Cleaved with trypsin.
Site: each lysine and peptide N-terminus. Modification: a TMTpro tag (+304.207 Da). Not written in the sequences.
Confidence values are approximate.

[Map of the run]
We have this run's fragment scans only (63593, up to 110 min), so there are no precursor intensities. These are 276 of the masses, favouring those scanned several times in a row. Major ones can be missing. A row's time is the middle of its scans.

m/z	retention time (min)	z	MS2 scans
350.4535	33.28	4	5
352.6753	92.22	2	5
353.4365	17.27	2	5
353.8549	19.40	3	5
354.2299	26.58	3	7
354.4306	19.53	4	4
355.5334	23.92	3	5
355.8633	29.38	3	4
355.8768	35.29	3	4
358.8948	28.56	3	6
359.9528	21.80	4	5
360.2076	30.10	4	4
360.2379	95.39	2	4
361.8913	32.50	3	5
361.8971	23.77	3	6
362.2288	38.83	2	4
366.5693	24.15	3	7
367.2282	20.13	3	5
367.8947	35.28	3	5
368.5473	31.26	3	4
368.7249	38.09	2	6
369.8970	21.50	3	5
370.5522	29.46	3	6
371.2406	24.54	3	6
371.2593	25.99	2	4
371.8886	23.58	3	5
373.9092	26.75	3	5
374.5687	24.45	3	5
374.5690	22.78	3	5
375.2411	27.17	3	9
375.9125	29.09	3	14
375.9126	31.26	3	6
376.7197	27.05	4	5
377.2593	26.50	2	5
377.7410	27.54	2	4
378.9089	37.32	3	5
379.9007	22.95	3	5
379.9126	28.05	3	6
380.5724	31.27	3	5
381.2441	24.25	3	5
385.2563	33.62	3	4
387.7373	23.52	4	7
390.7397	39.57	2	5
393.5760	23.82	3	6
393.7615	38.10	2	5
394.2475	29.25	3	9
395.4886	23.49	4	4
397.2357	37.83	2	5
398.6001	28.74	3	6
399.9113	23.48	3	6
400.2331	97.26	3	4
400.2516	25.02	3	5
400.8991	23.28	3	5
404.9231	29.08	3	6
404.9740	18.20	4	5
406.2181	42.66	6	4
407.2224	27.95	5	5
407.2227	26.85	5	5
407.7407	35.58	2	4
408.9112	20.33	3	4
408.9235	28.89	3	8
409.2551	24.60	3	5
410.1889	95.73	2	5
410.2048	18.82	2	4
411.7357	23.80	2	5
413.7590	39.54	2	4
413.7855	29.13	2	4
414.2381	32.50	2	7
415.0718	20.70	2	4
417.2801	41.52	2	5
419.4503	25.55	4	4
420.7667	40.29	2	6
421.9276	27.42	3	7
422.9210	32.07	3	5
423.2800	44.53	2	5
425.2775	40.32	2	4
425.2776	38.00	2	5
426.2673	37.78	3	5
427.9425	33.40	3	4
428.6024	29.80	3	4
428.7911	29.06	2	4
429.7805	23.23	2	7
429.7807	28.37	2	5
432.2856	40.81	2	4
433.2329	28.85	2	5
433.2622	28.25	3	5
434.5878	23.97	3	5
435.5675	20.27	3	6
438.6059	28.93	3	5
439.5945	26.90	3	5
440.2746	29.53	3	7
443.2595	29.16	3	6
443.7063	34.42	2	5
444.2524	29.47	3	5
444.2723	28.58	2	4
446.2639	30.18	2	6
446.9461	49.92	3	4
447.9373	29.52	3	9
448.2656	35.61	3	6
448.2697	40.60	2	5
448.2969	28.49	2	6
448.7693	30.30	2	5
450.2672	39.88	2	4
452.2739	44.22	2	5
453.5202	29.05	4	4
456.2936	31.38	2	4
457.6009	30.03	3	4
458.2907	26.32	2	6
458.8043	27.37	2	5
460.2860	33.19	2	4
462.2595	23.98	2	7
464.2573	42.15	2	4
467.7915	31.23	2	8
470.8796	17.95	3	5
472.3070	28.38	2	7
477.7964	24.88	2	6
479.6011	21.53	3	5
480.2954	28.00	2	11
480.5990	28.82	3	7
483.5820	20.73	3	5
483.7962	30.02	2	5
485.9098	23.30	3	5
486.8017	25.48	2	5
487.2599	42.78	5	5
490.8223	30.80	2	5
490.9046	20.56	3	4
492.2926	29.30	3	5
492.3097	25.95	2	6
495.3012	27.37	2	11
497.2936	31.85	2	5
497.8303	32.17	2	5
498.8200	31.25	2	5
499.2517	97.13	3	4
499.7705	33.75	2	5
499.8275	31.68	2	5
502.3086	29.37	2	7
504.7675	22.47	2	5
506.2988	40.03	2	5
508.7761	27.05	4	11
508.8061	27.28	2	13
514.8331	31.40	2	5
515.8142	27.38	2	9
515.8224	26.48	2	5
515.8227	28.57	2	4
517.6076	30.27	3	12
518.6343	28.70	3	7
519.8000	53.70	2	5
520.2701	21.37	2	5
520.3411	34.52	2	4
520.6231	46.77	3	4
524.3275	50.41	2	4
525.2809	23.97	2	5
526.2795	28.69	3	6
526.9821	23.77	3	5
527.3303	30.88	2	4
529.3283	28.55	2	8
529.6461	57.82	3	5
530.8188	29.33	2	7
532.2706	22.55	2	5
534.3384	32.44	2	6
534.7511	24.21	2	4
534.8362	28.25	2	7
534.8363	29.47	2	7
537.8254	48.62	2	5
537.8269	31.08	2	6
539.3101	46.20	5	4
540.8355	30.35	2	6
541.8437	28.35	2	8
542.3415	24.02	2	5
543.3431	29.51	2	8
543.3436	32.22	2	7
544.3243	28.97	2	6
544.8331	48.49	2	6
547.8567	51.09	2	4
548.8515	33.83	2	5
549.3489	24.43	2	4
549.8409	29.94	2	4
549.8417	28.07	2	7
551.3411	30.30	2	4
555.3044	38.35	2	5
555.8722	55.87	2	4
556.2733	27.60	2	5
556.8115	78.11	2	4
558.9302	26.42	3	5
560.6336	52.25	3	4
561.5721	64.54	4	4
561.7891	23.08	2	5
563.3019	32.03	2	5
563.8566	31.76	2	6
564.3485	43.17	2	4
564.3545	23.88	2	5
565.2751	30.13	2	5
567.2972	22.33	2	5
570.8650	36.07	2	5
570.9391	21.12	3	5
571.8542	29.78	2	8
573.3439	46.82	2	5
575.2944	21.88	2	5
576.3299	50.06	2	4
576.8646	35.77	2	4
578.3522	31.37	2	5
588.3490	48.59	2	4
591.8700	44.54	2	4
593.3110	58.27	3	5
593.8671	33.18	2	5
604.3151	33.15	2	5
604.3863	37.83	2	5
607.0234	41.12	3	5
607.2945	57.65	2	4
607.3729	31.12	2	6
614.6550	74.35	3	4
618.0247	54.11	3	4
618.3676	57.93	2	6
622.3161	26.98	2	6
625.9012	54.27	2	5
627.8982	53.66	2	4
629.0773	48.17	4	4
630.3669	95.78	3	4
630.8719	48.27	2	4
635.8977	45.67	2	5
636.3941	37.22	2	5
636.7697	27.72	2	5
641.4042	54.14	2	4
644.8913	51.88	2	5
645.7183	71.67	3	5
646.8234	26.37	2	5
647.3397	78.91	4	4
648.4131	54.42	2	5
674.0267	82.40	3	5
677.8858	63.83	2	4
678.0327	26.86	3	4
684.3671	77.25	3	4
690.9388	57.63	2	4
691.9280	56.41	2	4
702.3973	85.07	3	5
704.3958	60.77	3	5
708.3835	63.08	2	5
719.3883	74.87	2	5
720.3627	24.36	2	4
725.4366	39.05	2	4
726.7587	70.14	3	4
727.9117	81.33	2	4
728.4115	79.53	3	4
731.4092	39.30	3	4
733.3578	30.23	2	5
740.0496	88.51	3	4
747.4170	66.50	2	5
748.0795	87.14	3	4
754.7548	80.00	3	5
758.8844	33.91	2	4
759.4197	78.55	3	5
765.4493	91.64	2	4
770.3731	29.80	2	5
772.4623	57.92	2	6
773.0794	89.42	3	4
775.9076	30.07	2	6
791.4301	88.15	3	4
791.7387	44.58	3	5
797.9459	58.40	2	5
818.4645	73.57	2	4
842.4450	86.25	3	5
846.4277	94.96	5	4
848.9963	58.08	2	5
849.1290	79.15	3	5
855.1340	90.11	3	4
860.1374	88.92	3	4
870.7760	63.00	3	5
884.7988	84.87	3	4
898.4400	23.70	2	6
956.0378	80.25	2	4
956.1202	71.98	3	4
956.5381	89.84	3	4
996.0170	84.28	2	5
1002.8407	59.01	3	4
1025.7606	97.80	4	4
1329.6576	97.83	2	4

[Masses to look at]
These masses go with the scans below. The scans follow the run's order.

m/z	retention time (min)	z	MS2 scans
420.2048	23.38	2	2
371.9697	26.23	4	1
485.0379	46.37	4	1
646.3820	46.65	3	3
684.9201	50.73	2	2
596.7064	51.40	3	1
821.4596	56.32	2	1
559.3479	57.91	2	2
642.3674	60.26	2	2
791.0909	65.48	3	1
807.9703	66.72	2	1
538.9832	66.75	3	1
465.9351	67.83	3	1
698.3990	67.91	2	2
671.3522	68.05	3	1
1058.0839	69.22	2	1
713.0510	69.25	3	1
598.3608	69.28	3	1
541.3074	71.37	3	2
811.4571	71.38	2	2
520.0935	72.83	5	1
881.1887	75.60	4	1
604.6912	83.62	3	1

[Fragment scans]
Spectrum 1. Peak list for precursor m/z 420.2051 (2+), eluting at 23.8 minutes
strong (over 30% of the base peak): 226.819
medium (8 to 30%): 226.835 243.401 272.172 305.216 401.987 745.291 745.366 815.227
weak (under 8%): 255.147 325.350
Fragment matches: none
Assignment: no peptide assigned

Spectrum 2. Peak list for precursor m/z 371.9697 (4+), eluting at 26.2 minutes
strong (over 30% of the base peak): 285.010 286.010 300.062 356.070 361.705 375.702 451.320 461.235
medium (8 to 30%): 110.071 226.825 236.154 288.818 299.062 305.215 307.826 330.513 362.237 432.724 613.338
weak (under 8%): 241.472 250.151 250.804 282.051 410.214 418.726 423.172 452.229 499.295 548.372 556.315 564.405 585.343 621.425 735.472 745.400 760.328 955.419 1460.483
Fragment matches: 451.320 is y1 +K | 564.405 is y2 +I | 621.425 is y3 +G | 735.472 is y4 +N | 362.237 is b1 +G | 499.295 is b2 +H | 250.151 is b2²⁺ | 556.315 is b3 +G | 613.338 is b4 +G | 375.702 is b5²⁺ +H | 250.804 is b5³⁺ | 432.724 is b6²⁺ +N | 288.818 is b6³⁺ | 461.235 is b7²⁺ +G | 307.826 is b7³⁺ | 452.229 is b7-H2O²⁺ | 585.343 is a4 | 110.071 is Imm-H | 305.215 is whole tag
Assignment: GHGGHNGIK
Conf.: about even
Alternative assignments: GHGGHNGLK (about even)

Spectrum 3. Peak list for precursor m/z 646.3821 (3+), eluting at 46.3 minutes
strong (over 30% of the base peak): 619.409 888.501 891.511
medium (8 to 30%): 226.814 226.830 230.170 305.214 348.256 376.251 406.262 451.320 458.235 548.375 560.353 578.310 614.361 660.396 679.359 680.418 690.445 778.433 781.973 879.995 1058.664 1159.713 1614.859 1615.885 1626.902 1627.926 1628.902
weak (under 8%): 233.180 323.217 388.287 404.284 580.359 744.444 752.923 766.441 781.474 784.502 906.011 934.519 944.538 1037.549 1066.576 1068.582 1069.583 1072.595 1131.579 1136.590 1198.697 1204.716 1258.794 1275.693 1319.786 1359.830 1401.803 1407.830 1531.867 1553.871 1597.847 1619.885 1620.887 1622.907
Fragment matches: 451.320 is y1 +K | 548.375 is y2 +P | 323.217 is y3²⁺ +P | 1058.664 is y7 | 1159.713 is y8 +T | 580.359 is y8²⁺ | 1359.830 is y10 +TV | 680.418 is y10²⁺ | 1531.867 is y12 +GD | 766.441 is y12²⁺ | 406.262 is b1 +T | 578.310 is b3 +GD | 679.359 is b4 +T | 778.433 is b5 +V | 1037.549 is b8 +TGT | 784.502 is y4-NH3 | 1275.693 is b10-NH3 | 305.214 is whole tag
Assignment: TGDTVTGTVRPPK
Conf.: almost certain
Likely co-fragmented peptide: APVKDEAPAK/3 at m/z 646.73, with 619.409 is y3 | 690.445 is y4 | 934.519 is y6 | 1319.786 is b7

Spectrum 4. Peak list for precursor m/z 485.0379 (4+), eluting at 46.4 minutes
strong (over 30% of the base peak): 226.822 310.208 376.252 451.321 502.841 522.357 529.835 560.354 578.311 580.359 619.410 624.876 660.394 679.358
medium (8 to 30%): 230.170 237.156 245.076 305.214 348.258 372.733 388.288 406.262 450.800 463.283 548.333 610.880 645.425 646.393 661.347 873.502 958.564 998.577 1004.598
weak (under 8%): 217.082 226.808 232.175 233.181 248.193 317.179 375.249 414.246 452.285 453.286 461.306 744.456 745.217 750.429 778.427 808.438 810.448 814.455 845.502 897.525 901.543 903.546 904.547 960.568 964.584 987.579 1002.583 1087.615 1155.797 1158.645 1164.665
The same neutral mass as scan 3, in a different charge state and at about the same time. The peaks in common include that scan's b1, b3, b4, b5, y1 and y8²⁺.
Fragment matches: 451.321 is y1 +K | 645.425 is y3 +PP | 450.800 is y5²⁺ +VR | 529.835 is y7²⁺ +GT | 580.359 is y8²⁺ +T | 406.262 is b1 +T | 463.283 is b2 +G | 578.311 is b3 +D | 679.358 is b4 +T | 778.427 is b5 +V | 661.347 is b4-H2O | 750.429 is a5 | 414.246 is GTVR internal | 305.214 is whole tag
Assignment: TGDTVTGTVRPPK
Conf.: almost certain

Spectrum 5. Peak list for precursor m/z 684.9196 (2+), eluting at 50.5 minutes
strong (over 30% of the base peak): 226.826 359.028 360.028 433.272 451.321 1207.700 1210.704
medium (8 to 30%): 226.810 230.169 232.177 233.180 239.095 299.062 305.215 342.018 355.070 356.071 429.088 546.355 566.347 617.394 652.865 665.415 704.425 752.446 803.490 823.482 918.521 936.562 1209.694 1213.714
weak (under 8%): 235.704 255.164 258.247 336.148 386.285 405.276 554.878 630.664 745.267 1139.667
Fragment matches: 451.321 is y1 +K | 566.347 is y2 +D | 665.415 is y3 +V | 752.446 is y4 +S | 823.482 is y5 +A | 936.562 is y6 +L | 433.272 is b1 +Q | 546.355 is b2 +L | 617.394 is b3 +A | 704.425 is b4 +S | 803.490 is b5 +V | 918.521 is b6 +D | 405.276 is a1 | 305.215 is whole tag
Assignment: QLASVDK
Conf.: almost certain

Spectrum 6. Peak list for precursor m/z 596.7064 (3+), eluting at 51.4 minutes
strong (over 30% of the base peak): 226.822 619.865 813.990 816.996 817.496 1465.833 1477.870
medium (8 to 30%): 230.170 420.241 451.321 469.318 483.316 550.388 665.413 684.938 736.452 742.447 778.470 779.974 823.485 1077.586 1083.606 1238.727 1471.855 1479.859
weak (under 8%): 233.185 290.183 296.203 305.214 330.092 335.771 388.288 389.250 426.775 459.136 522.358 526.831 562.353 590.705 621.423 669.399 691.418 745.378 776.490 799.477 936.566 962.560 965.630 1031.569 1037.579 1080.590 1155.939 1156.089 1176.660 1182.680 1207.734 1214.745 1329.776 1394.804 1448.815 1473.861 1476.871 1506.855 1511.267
Fragment matches: 451.321 is y1 +K | 550.388 is y2 +V | 665.413 is y3 +D | 736.452 is y4 +A | 823.485 is y5 +S | 936.566 is y6 +I | 684.938 is y7²⁺ +K | 420.241 is b1 +D | 426.775 is b2²⁺ +K | 965.630 is b3 +I | 483.316 is b3²⁺ | 526.831 is b4²⁺ +S | 562.353 is b5²⁺ +A | 1238.727 is b6 +D | 619.865 is b6²⁺ | 669.399 is b7²⁺ +V | 590.705 is p-H2O³⁺ | 305.214 is whole tag
Assignment: DKISADVK
Conf.: almost certain

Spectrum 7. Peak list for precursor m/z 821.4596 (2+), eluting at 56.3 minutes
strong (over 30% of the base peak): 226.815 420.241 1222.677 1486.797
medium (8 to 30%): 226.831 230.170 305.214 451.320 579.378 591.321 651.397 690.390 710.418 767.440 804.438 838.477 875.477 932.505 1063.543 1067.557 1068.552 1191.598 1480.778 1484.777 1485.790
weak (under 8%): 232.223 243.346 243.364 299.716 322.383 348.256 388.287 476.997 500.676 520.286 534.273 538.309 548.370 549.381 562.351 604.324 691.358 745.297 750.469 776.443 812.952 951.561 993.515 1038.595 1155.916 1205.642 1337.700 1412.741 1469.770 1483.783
Fragment matches: 451.320 is y1 +K | 579.378 is y2 +Q | 710.418 is y3 +M | 767.440 is y4 +G | 838.477 is y5 +A | 951.561 is y6 +L | 1038.595 is y7 +S | 1222.677 is y9 +PS | 420.241 is b1 +D | 604.324 is b3 +PS | 691.358 is b4 +S | 804.438 is b5 +L | 875.477 is b6 +A | 932.505 is b7 +G | 1063.543 is b8 +M | 1191.598 is b9 +Q | 562.351 is y2-NH3 | 1205.642 is y9-NH3 | 776.443 is a5 | 812.952 is p-NH3²⁺ | 305.214 is whole tag
Assignment: DPSSLAGMQK
Conf.: almost certain

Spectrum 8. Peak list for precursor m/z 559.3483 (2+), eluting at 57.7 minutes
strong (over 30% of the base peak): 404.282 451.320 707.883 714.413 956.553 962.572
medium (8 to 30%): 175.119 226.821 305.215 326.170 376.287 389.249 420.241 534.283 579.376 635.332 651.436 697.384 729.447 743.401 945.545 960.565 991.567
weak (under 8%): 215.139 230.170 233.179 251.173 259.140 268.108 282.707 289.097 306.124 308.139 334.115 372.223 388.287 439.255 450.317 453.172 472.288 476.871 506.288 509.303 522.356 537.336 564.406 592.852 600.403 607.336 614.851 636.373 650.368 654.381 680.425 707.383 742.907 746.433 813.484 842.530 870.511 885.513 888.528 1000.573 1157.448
Fragment matches: 175.119 is y1 +R | 389.249 is y3 +LT | 714.413 is y6 +PVE | 404.282 is b1 +V | 600.403 is b3 +PV | 729.447 is b4 +E | 842.530 is b5 +L | 259.140 is y2-NH3 | 372.223 is y3-NH3 | 697.384 is y6-NH3 | 376.287 is a1 | 326.170 is PVE internal | 439.255 is PVEL internal | 305.215 is whole tag
Assignment: VPVELTR
Conf.: about even

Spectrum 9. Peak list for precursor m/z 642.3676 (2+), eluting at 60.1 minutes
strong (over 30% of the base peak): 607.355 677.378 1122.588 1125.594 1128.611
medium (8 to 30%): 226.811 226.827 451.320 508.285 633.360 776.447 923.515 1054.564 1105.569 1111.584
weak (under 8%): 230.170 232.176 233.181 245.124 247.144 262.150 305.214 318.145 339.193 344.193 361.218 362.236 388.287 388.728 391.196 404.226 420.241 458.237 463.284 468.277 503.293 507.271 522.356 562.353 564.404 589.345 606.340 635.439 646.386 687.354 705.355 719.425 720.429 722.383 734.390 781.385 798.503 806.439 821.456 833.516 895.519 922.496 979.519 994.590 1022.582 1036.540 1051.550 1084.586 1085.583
Fragment matches: 262.150 is y2 +SR | 361.218 is y3 +V | 508.285 is y4 +F | 607.355 is y5 +V | 722.383 is y6 +D | 821.456 is y7 +V | 922.496 is y8 +T | 362.236 is b1 +G | 463.284 is b2 +T | 562.353 is b3 +V | 677.378 is b4 +D | 776.447 is b5 +V | 923.515 is b6 +F | 1022.582 is b7 +V | 245.124 is y2-NH3 | 344.193 is y3-NH3 | 589.345 is y5-H2O | 705.355 is y6-NH3 | 895.519 is a6 | 994.590 is a7 | 633.360 is p-H2O²⁺ | 305.214 is whole tag
Assignment: GTVDVFVSR
Conf.: almost certain

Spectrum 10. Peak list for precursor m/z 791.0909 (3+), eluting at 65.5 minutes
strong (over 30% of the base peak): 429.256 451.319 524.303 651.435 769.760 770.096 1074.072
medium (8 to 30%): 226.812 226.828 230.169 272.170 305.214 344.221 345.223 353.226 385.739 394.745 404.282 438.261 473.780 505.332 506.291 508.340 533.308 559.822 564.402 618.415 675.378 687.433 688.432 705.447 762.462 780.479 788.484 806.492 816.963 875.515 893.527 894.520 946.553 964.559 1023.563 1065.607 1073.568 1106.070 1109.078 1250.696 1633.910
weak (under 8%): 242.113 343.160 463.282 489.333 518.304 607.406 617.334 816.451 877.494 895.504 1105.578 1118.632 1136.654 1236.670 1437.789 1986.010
Fragment matches: 272.170 is y2 +PR | 518.304 is y4 +FV | 1136.654 is y7 +GKE | 1250.696 is y8 +N | 816.963 is y11²⁺ +PVW | 463.282 is b2 +SA | 353.226 is y3-H2O | 559.822 is y7-H2O²⁺ | 617.334 is y8-NH3²⁺ | 769.760 is p-CH4SO³⁺ | 305.214 is whole tag | 770.096 is p-CH4SO³⁺+i
Assignment: SAM[Oxidation]EPVWNGKEFVPR
Conf.: highly likely
Likely co-fragmented peptide: VTLSTSATANVENESLK/3 at m/z 791.44, with 451.319 is y1 | 564.402 is y2 | 618.415 is b3 | 651.435 is y3 | 780.479 is y4 | 806.492 is b5 | 894.520 is y5 | 964.559 is b7 | 1023.563 is y6 | 1065.607 is b8 | 1236.670 is y8

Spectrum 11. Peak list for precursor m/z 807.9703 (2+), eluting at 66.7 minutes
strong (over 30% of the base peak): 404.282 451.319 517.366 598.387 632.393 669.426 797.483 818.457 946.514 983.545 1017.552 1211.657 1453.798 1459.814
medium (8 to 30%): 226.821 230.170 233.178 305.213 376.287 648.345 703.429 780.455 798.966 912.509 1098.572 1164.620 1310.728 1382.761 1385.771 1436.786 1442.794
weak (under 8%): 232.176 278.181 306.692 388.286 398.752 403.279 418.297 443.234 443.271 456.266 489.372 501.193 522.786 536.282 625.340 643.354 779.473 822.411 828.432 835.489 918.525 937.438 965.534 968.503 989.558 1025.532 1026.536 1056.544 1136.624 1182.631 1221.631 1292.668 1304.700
Fragment matches: 451.319 is y1 +K | 598.387 is y2 +F | 669.426 is y3 +A | 797.483 is y4 +Q | 912.509 is y5 +D | 983.545 is y6 +A | 1098.572 is y7 +D | 1211.657 is y8 +I | 404.282 is b1 +V | 517.366 is b2 +I | 632.393 is b3 +D | 703.429 is b4 +A | 818.457 is b5 +D | 946.514 is b6 +Q | 1017.552 is b7 +A | 1164.620 is b8 +F | 779.473 is y4-H2O | 780.455 is y4-NH3 | 965.534 is y6-H2O | 376.287 is a1 | 489.372 is a2 | 918.525 is a6 | 989.558 is a7 | 1136.624 is a8 | 798.966 is p-H2O²⁺ | 305.213 is whole tag
Assignment: VIDADQAFK
Conf.: almost certain

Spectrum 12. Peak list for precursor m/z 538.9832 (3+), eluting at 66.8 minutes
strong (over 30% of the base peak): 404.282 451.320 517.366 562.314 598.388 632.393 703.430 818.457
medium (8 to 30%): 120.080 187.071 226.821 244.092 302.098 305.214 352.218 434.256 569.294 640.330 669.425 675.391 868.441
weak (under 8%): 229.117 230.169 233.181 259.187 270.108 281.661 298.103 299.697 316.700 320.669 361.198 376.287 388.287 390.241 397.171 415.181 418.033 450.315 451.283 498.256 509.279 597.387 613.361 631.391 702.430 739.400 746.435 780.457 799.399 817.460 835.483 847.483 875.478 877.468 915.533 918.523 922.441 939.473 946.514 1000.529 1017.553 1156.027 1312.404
The same neutral mass as scan 11, at another charge and at about the same time. Shared peaks include that scan's b3, b4, b5, b6, b7, y1, y2 and y3.
Fragment matches: 451.320 is y1 +K | 598.388 is y2 +F | 299.697 is y2²⁺ | 669.425 is y3 +A | 404.282 is b1 +V | 517.366 is b2 +I | 632.393 is b3 +D | 703.430 is b4 +A | 818.457 is b5 +D | 946.514 is b6 +Q | 1017.553 is b7 +A | 780.457 is y4-NH3 | 1000.529 is b7-NH3 | 376.287 is a1 | 918.523 is a6 | 187.071 is DA internal | 229.117 is ID internal | 244.092 is DQ internal | 302.098 is DAD internal | 415.181 is IDAD internal | 120.080 is Imm-F | 305.214 is whole tag
Assignment: VIDADQAFK
Conf.: almost certain
Likely co-fragmented peptide: EQLAEVAAHWR/3 at m/z 538.63, with 361.198 is y2 | 498.256 is y3 | 562.314 is b2 | 569.294 is y4 | 640.330 is y5 | 739.400 is y6 | 746.435 is b4 | 868.441 is y7 | 875.478 is b5 | 939.473 is y8

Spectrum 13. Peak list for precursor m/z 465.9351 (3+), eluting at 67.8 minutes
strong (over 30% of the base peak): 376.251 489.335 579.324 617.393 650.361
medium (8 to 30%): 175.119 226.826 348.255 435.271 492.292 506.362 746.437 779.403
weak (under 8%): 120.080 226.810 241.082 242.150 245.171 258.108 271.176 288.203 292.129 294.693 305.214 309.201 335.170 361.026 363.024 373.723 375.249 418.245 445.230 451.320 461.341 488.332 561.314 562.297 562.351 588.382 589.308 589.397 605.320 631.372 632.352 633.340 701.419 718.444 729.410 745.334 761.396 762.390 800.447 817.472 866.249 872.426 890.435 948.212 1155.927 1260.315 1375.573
Fragment matches: 175.119 is y1 +R | 288.203 is y2 +I | 435.271 is y3 +F | 492.292 is y4 +G | 579.324 is y5 +S | 650.361 is y6 +A | 779.403 is y7 +E | 376.251 is b1 +A | 489.335 is b2 +L | 617.393 is b3 +Q | 746.437 is b4 +E | 817.472 is b5 +A | 271.176 is y2-NH3 | 418.245 is y3-NH3 | 561.314 is y5-H2O | 562.297 is y5-NH3 | 632.352 is y6-H2O | 633.340 is y6-NH3 | 761.396 is y7-H2O | 890.435 is y8-NH3 | 445.230 is y8-H2O²⁺ | 729.410 is b4-NH3 | 800.447 is b5-NH3 | 348.255 is a1 | 461.341 is a2 | 589.397 is a3 | 718.444 is a4 | 242.150 is LQ internal | 258.108 is QE internal | 292.129 is SGF internal | 120.080 is Imm-F | 305.214 is whole tag
Assignment: ALQEASGFIR
Conf.: almost certain

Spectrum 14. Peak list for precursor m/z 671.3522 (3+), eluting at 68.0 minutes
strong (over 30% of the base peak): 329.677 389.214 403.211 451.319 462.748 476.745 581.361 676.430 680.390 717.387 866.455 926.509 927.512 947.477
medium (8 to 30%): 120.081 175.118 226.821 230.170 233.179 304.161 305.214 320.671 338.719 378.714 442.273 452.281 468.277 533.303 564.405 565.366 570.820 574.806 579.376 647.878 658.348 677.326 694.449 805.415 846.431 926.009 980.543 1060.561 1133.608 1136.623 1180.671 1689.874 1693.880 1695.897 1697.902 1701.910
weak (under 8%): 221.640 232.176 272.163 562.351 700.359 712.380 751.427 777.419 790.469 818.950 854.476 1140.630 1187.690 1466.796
Fragment matches: 175.118 is y1 +R | 533.303 is y5 | 717.387 is y7 +PS | 846.431 is y8 +E | 947.477 is y9 +T | 1060.561 is y10 +L | 442.273 is b1 +H | 221.640 is b1²⁺ | 272.163 is b2²⁺ +T | 658.348 is b3 +D | 329.677 is b3²⁺ | 805.415 is b4 +F | 403.211 is b4²⁺ | 476.745 is b5²⁺ +F | 700.359 is y7-NH3 | 320.671 is b3-H2O²⁺ | 574.806 is b7-H2O²⁺ | 777.419 is a4 | 120.081 is Imm-F | 305.214 is whole tag
Assignment: HTDFFLTEPSSSALR
Conf.: almost certain
Likely co-fragmented peptide: FLDADIQNNPQK/3 at m/z 671.04, with 451.319 is y1 | 565.366 is b2 | 579.376 is y2 | 676.430 is y3 | 680.390 is b3 | 751.427 is b4 | 790.469 is y4 | 866.455 is b5

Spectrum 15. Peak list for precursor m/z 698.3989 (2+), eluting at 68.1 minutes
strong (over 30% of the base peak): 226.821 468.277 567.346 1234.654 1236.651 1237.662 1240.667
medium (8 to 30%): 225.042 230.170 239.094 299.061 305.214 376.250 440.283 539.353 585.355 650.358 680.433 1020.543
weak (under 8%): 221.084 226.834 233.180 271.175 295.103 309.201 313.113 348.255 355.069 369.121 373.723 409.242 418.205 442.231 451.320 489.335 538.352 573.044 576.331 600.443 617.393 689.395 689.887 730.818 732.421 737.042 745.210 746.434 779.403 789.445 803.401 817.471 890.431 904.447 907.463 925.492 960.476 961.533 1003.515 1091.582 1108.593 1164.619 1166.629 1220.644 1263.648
Same neutral mass as scan 13, at another charge and at about the same time. Recurring here: that scan's b1, b2, b3, b4, b5, y6 and y7.
Fragment matches: 650.358 is y6 | 779.403 is y7 +E | 907.463 is y8 +Q | 1020.543 is y9 +L | 376.250 is b1 +A | 489.335 is b2 +L | 617.393 is b3 +Q | 746.434 is b4 +E | 817.471 is b5 +A | 961.533 is b7 +SG | 1108.593 is b8 +F | 271.175 is y2-NH3 | 890.431 is y8-NH3 | 1003.515 is y9-NH3 | 348.255 is a1 | 689.395 is p-H2O²⁺ | 689.887 is p-NH3²⁺ | 305.214 is whole tag
Assignment: ALQEASGFIR
Conf.: highly likely

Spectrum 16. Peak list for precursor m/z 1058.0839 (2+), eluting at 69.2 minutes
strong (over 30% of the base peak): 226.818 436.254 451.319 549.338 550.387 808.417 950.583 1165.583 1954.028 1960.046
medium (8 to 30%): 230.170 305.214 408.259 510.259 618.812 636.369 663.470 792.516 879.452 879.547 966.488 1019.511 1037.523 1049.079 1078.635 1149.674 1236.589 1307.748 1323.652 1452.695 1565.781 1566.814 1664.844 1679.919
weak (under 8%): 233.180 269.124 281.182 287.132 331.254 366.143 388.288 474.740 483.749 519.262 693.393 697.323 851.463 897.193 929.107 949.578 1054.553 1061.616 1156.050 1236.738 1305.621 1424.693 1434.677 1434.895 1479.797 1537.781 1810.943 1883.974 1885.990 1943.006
Fragment matches: 451.319 is y1 +K | 550.387 is y2 +V | 663.470 is y3 +L | 792.516 is y4 +E | 879.547 is y5 +S | 950.583 is y6 +A | 1078.635 is y7 +Q | 1149.674 is y8 +A | 1307.748 is y10 +AS | 1479.797 is y12 +GD | 1566.814 is y13 +S | 1679.919 is y14 +L | 436.254 is b1 +M | 549.338 is b2 +L | 636.369 is b3 +S | 693.393 is b4 +G | 808.417 is b5 +D | 879.452 is b6 +A | 966.488 is b7 +S | 1037.523 is b8 +A | 1165.583 is b9 +Q | 1323.652 is b11 +AS | 1452.695 is b12 +E | 1565.781 is b13 +L | 1664.844 is b14 +V | 1061.616 is y7-NH3 | 1019.511 is b8-H2O | 1434.677 is b12-H2O | 408.259 is a1 | 851.463 is a6 | 1424.693 is a12 | 1537.781 is a13 | 1049.079 is p-H2O²⁺ | 269.124 is SAQ-H2O internal | 287.132 is SAQ internal | 305.214 is whole tag
Assignment: MLSGDASAQASELVK
Conf.: almost certain

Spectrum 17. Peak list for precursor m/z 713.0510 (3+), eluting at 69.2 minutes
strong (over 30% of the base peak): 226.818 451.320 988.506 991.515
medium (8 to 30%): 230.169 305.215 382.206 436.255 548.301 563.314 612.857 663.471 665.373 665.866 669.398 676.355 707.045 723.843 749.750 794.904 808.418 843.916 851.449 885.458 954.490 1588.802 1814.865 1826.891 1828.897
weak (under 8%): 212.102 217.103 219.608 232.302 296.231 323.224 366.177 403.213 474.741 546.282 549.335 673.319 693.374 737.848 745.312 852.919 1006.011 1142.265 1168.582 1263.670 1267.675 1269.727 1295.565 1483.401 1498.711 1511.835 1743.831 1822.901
Fragment matches: 451.320 is y1 +K | 663.471 is y3 +LV | 665.373 is y10²⁺ | 1588.802 is y13 +SGD | 794.904 is y13²⁺ | 851.449 is y14²⁺ +L | 436.255 is b1 +M | 549.335 is b2 +L | 808.418 is b5 +SGD | 707.045 is p-H2O³⁺ | 305.215 is whole tag
Assignment: MLSGDASAQASELVK with a sodium ion in place of a proton (+21.982 Da) (unlocalised)
Conf.: less likely

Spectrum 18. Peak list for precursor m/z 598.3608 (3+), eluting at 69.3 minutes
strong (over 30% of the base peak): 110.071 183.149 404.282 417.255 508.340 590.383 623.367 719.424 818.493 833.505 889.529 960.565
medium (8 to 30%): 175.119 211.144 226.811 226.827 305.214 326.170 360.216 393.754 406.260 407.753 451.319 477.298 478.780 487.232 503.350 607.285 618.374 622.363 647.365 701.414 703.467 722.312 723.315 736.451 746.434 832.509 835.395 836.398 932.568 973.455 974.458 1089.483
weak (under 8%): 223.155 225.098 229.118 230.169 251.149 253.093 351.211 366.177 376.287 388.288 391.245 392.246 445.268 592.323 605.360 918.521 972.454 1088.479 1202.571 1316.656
Fragment matches: 451.319 is y1 +K | 508.340 is y2 +G | 623.367 is y3 +D | 736.451 is y4 +I | 833.505 is y5 +P | 417.255 is y5²⁺ | 404.282 is b1 +V | 503.350 is b2 +V | 618.374 is b3 +N[Deamidated] | 719.424 is b4 +T | 832.509 is b5 +L | 889.529 is b6 +G | 960.565 is b7 +A | 605.360 is y3-H2O | 360.216 is y4-NH3²⁺ | 701.414 is b4-H2O | 376.287 is a1 | 590.383 is a3 | 932.568 is a7 | 183.149 is PI-CO internal | 211.144 is PI internal | 229.118 is ID internal | 326.170 is PID internal | 305.214 is whole tag
Assignment: VVN[Deamidated]TLGAPIDGK
Conf.: almost certain

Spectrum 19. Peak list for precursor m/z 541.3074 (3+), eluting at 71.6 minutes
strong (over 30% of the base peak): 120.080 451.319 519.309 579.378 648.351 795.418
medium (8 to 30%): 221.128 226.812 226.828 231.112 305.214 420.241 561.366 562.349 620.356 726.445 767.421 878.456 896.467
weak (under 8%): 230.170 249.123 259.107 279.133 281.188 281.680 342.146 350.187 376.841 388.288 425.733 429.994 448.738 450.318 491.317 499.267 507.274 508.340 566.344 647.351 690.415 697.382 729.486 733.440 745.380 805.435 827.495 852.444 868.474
Fragment matches: 451.319 is y1 +K | 579.378 is y2 +Q | 726.445 is y3 +F | 827.495 is y4 +T | 420.241 is b1 +D | 519.309 is b2 +V | 648.351 is b3 +E | 795.418 is b4 +F | 896.467 is b5 +T | 561.366 is y2-H2O | 562.349 is y2-NH3 | 281.680 is y2-NH3²⁺ | 878.456 is b5-H2O | 491.317 is a2 | 620.356 is a3 | 767.421 is a4 | 868.474 is a5 | 221.128 is FT-CO internal | 231.112 is FT-H2O internal | 249.123 is FT internal | 120.080 is Imm-F | 305.214 is whole tag
Assignment: DVEFTFQK
Conf.: almost certain

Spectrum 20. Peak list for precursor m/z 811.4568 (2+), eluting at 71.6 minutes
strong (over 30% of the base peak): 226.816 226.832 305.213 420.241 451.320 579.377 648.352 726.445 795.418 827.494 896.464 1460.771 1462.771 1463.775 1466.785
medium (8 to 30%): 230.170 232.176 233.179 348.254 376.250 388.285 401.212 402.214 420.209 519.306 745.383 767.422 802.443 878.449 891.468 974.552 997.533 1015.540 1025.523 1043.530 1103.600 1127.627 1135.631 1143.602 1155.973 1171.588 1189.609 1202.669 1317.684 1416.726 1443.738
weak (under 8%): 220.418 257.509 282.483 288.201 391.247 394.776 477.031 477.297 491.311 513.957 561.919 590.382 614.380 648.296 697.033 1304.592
The same neutral mass as scan 19, at another charge and at about the same time. Shared peaks include that scan's b2, b3, b4, b5, y1, y2, y3 and y4.
Fragment matches: 451.320 is y1 +K | 579.377 is y2 +Q | 726.445 is y3 +F | 827.494 is y4 +T | 974.552 is y5 +F | 1103.600 is y6 +E | 1202.669 is y7 +V | 420.241 is b1 +D | 519.306 is b2 +V | 648.352 is b3 +E | 795.418 is b4 +F | 896.464 is b5 +T | 1043.530 is b6 +F | 1171.588 is b7 +Q | 878.449 is b5-H2O | 1025.523 is b6-H2O | 491.311 is a2 | 767.422 is a4 | 1015.540 is a6 | 1143.602 is a7 | 802.443 is p-H2O²⁺ | 305.213 is whole tag
Assignment: DVEFTFQK
Conf.: almost certain

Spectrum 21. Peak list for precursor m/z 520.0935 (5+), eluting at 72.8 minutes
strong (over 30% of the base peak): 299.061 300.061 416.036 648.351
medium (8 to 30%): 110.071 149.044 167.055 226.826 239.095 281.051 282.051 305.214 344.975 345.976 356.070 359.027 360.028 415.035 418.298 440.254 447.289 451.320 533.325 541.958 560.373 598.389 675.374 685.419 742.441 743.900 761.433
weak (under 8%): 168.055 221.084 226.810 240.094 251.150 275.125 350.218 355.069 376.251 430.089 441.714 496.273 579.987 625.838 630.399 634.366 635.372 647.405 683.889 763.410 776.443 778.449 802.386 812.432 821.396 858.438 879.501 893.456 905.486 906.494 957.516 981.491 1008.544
Fragment matches: 451.320 is y1 +K | 598.389 is y2 +F | 685.419 is y3 +S | 742.441 is y4 +G | 879.501 is y5 +H | 440.254 is y5²⁺ | 1008.544 is y6 +E | 625.838 is y8²⁺ +EI | 675.374 is y9²⁺ +V | 743.900 is y10²⁺ +H | 496.273 is y10³⁺ | 812.432 is y11²⁺ +H | 541.958 is y11³⁺ | 418.298 is b1 +I | 533.325 is b2 +D | 648.351 is b3 +D | 761.433 is b4 +I | 350.218 is VLH internal | 110.071 is Imm-H | 305.214 is whole tag
Assignment: IDDIVLHHVEIEHGSFK
Conf.: almost certain

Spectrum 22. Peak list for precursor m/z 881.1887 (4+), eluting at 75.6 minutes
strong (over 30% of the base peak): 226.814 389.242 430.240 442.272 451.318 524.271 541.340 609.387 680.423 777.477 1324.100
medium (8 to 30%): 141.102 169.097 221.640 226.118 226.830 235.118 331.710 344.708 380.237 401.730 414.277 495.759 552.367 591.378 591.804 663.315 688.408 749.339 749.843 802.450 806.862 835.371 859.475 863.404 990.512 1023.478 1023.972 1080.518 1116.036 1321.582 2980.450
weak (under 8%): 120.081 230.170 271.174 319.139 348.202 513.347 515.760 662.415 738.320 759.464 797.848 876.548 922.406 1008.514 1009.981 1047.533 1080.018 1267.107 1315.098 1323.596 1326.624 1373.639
Fragment matches: 451.318 is y1 +K | 552.367 is y2 +T | 609.387 is y3 +G | 680.423 is y4 +A | 777.477 is y5 +P | 389.242 is y5²⁺ | 876.548 is y6 +V | 442.272 is b1 +H | 221.640 is b1²⁺ | 541.340 is b2 +V | 271.174 is b2²⁺ | 688.408 is b3 +F | 344.708 is b3²⁺ | 802.450 is b4 +N | 401.730 is b4²⁺ | 859.475 is b5 +G | 430.240 is b5²⁺ | 990.512 is b6 +M | 495.759 is b6²⁺ | 1047.533 is b7 +G | 524.271 is b7²⁺ | 663.315 is b9²⁺ +YD | 749.339 is b11²⁺ +GD | 1023.478 is b16²⁺ | 1080.018 is b17²⁺ +L | 1323.596 is b21²⁺ | 591.378 is y3-H2O | 662.415 is y4-H2O | 331.710 is y4-H2O²⁺ | 759.464 is y5-H2O | 380.237 is y5-H2O²⁺ | 515.760 is b7-NH3²⁺ | 797.848 is b12-NH3²⁺ | 1315.098 is b21-NH3²⁺ | 414.277 is a1 | 513.347 is a2 | 141.102 is PA-CO internal | 169.097 is PA internal | 226.118 is PAG internal | 235.118 is PH internal | 319.139 is FNG internal | 348.202 is PHL internal | 120.081 is Imm-F | 749.843 is b11²⁺+i | 1023.972 is b16²⁺+i | 1080.518 is b17²⁺+i
Assignment: HVFNGMGYDGDNISPHLAWDDVPAGTK
Conf.: almost certain

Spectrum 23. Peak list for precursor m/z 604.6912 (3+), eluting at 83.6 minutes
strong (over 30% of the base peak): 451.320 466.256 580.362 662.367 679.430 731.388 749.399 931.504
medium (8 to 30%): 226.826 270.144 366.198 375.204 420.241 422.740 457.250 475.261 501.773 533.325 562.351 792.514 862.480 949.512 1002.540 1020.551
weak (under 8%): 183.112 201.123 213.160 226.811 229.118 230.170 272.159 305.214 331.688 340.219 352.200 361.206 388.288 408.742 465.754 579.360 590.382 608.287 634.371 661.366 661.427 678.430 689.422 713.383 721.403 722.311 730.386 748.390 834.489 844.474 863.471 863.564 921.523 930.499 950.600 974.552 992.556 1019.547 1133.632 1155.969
Fragment matches: 451.320 is y1 +K | 580.362 is y2 +E | 679.430 is y3 +V | 340.219 is y3²⁺ | 792.514 is y4 +L | 420.241 is b1 +D | 533.325 is b2 +I | 662.367 is b3 +E | 749.399 is b4 +S | 862.480 is b5 +L | 949.512 is b6 +S | 1020.551 is b7 +A | 1133.632 is b8 +L | 562.351 is y2-H2O | 731.388 is b4-H2O | 844.474 is b5-H2O | 931.504 is b6-H2O | 1002.540 is b7-H2O | 634.371 is a3 | 721.403 is a4 | 834.489 is a5 | 921.523 is a6 | 992.556 is a7 | 183.112 is SL-H2O internal | 201.123 is SL internal | 213.160 is LV internal | 229.118 is VE internal | 272.159 is LSA internal | 305.214 is whole tag
Assignment: DIESLSALVEK
Conf.: almost certain

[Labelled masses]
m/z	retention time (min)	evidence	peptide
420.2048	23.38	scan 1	unlabelled
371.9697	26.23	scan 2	GHGGHNGIK (I or L uncertain)
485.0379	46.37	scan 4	TGDTVTGTVRPPK
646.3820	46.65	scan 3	TGDTVTGTVRPPK
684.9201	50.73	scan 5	QLASVDK
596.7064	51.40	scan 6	DKISADVK
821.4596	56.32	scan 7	DPSSLAGMQK
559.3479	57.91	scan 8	VPVELTR (uncertain)
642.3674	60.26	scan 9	GTVDVFVSR
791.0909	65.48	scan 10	SAM[Oxidation]EPVWNGKEFVPR
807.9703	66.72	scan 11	VIDADQAFK
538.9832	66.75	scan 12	VIDADQAFK
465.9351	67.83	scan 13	ALQEASGFIR
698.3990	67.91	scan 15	ALQEASGFIR
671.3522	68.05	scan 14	HTDFFLTEPSSSALR
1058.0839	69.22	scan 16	MLSGDASAQASELVK
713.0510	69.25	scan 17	MLSGDASAQASELVK and a sodium ion in place of a proton (+21.982 Da), position not fixed by the fragments (only a guess)
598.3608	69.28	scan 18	VVN[Deamidated]TLGAPIDGK
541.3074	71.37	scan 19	DVEFTFQK
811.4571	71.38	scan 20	DVEFTFQK
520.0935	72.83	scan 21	IDDIVLHHVEIEHGSFK
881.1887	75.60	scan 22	HVFNGMGYDGDNISPHLAWDDVPAGTK
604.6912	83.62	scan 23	DIESLSALVEK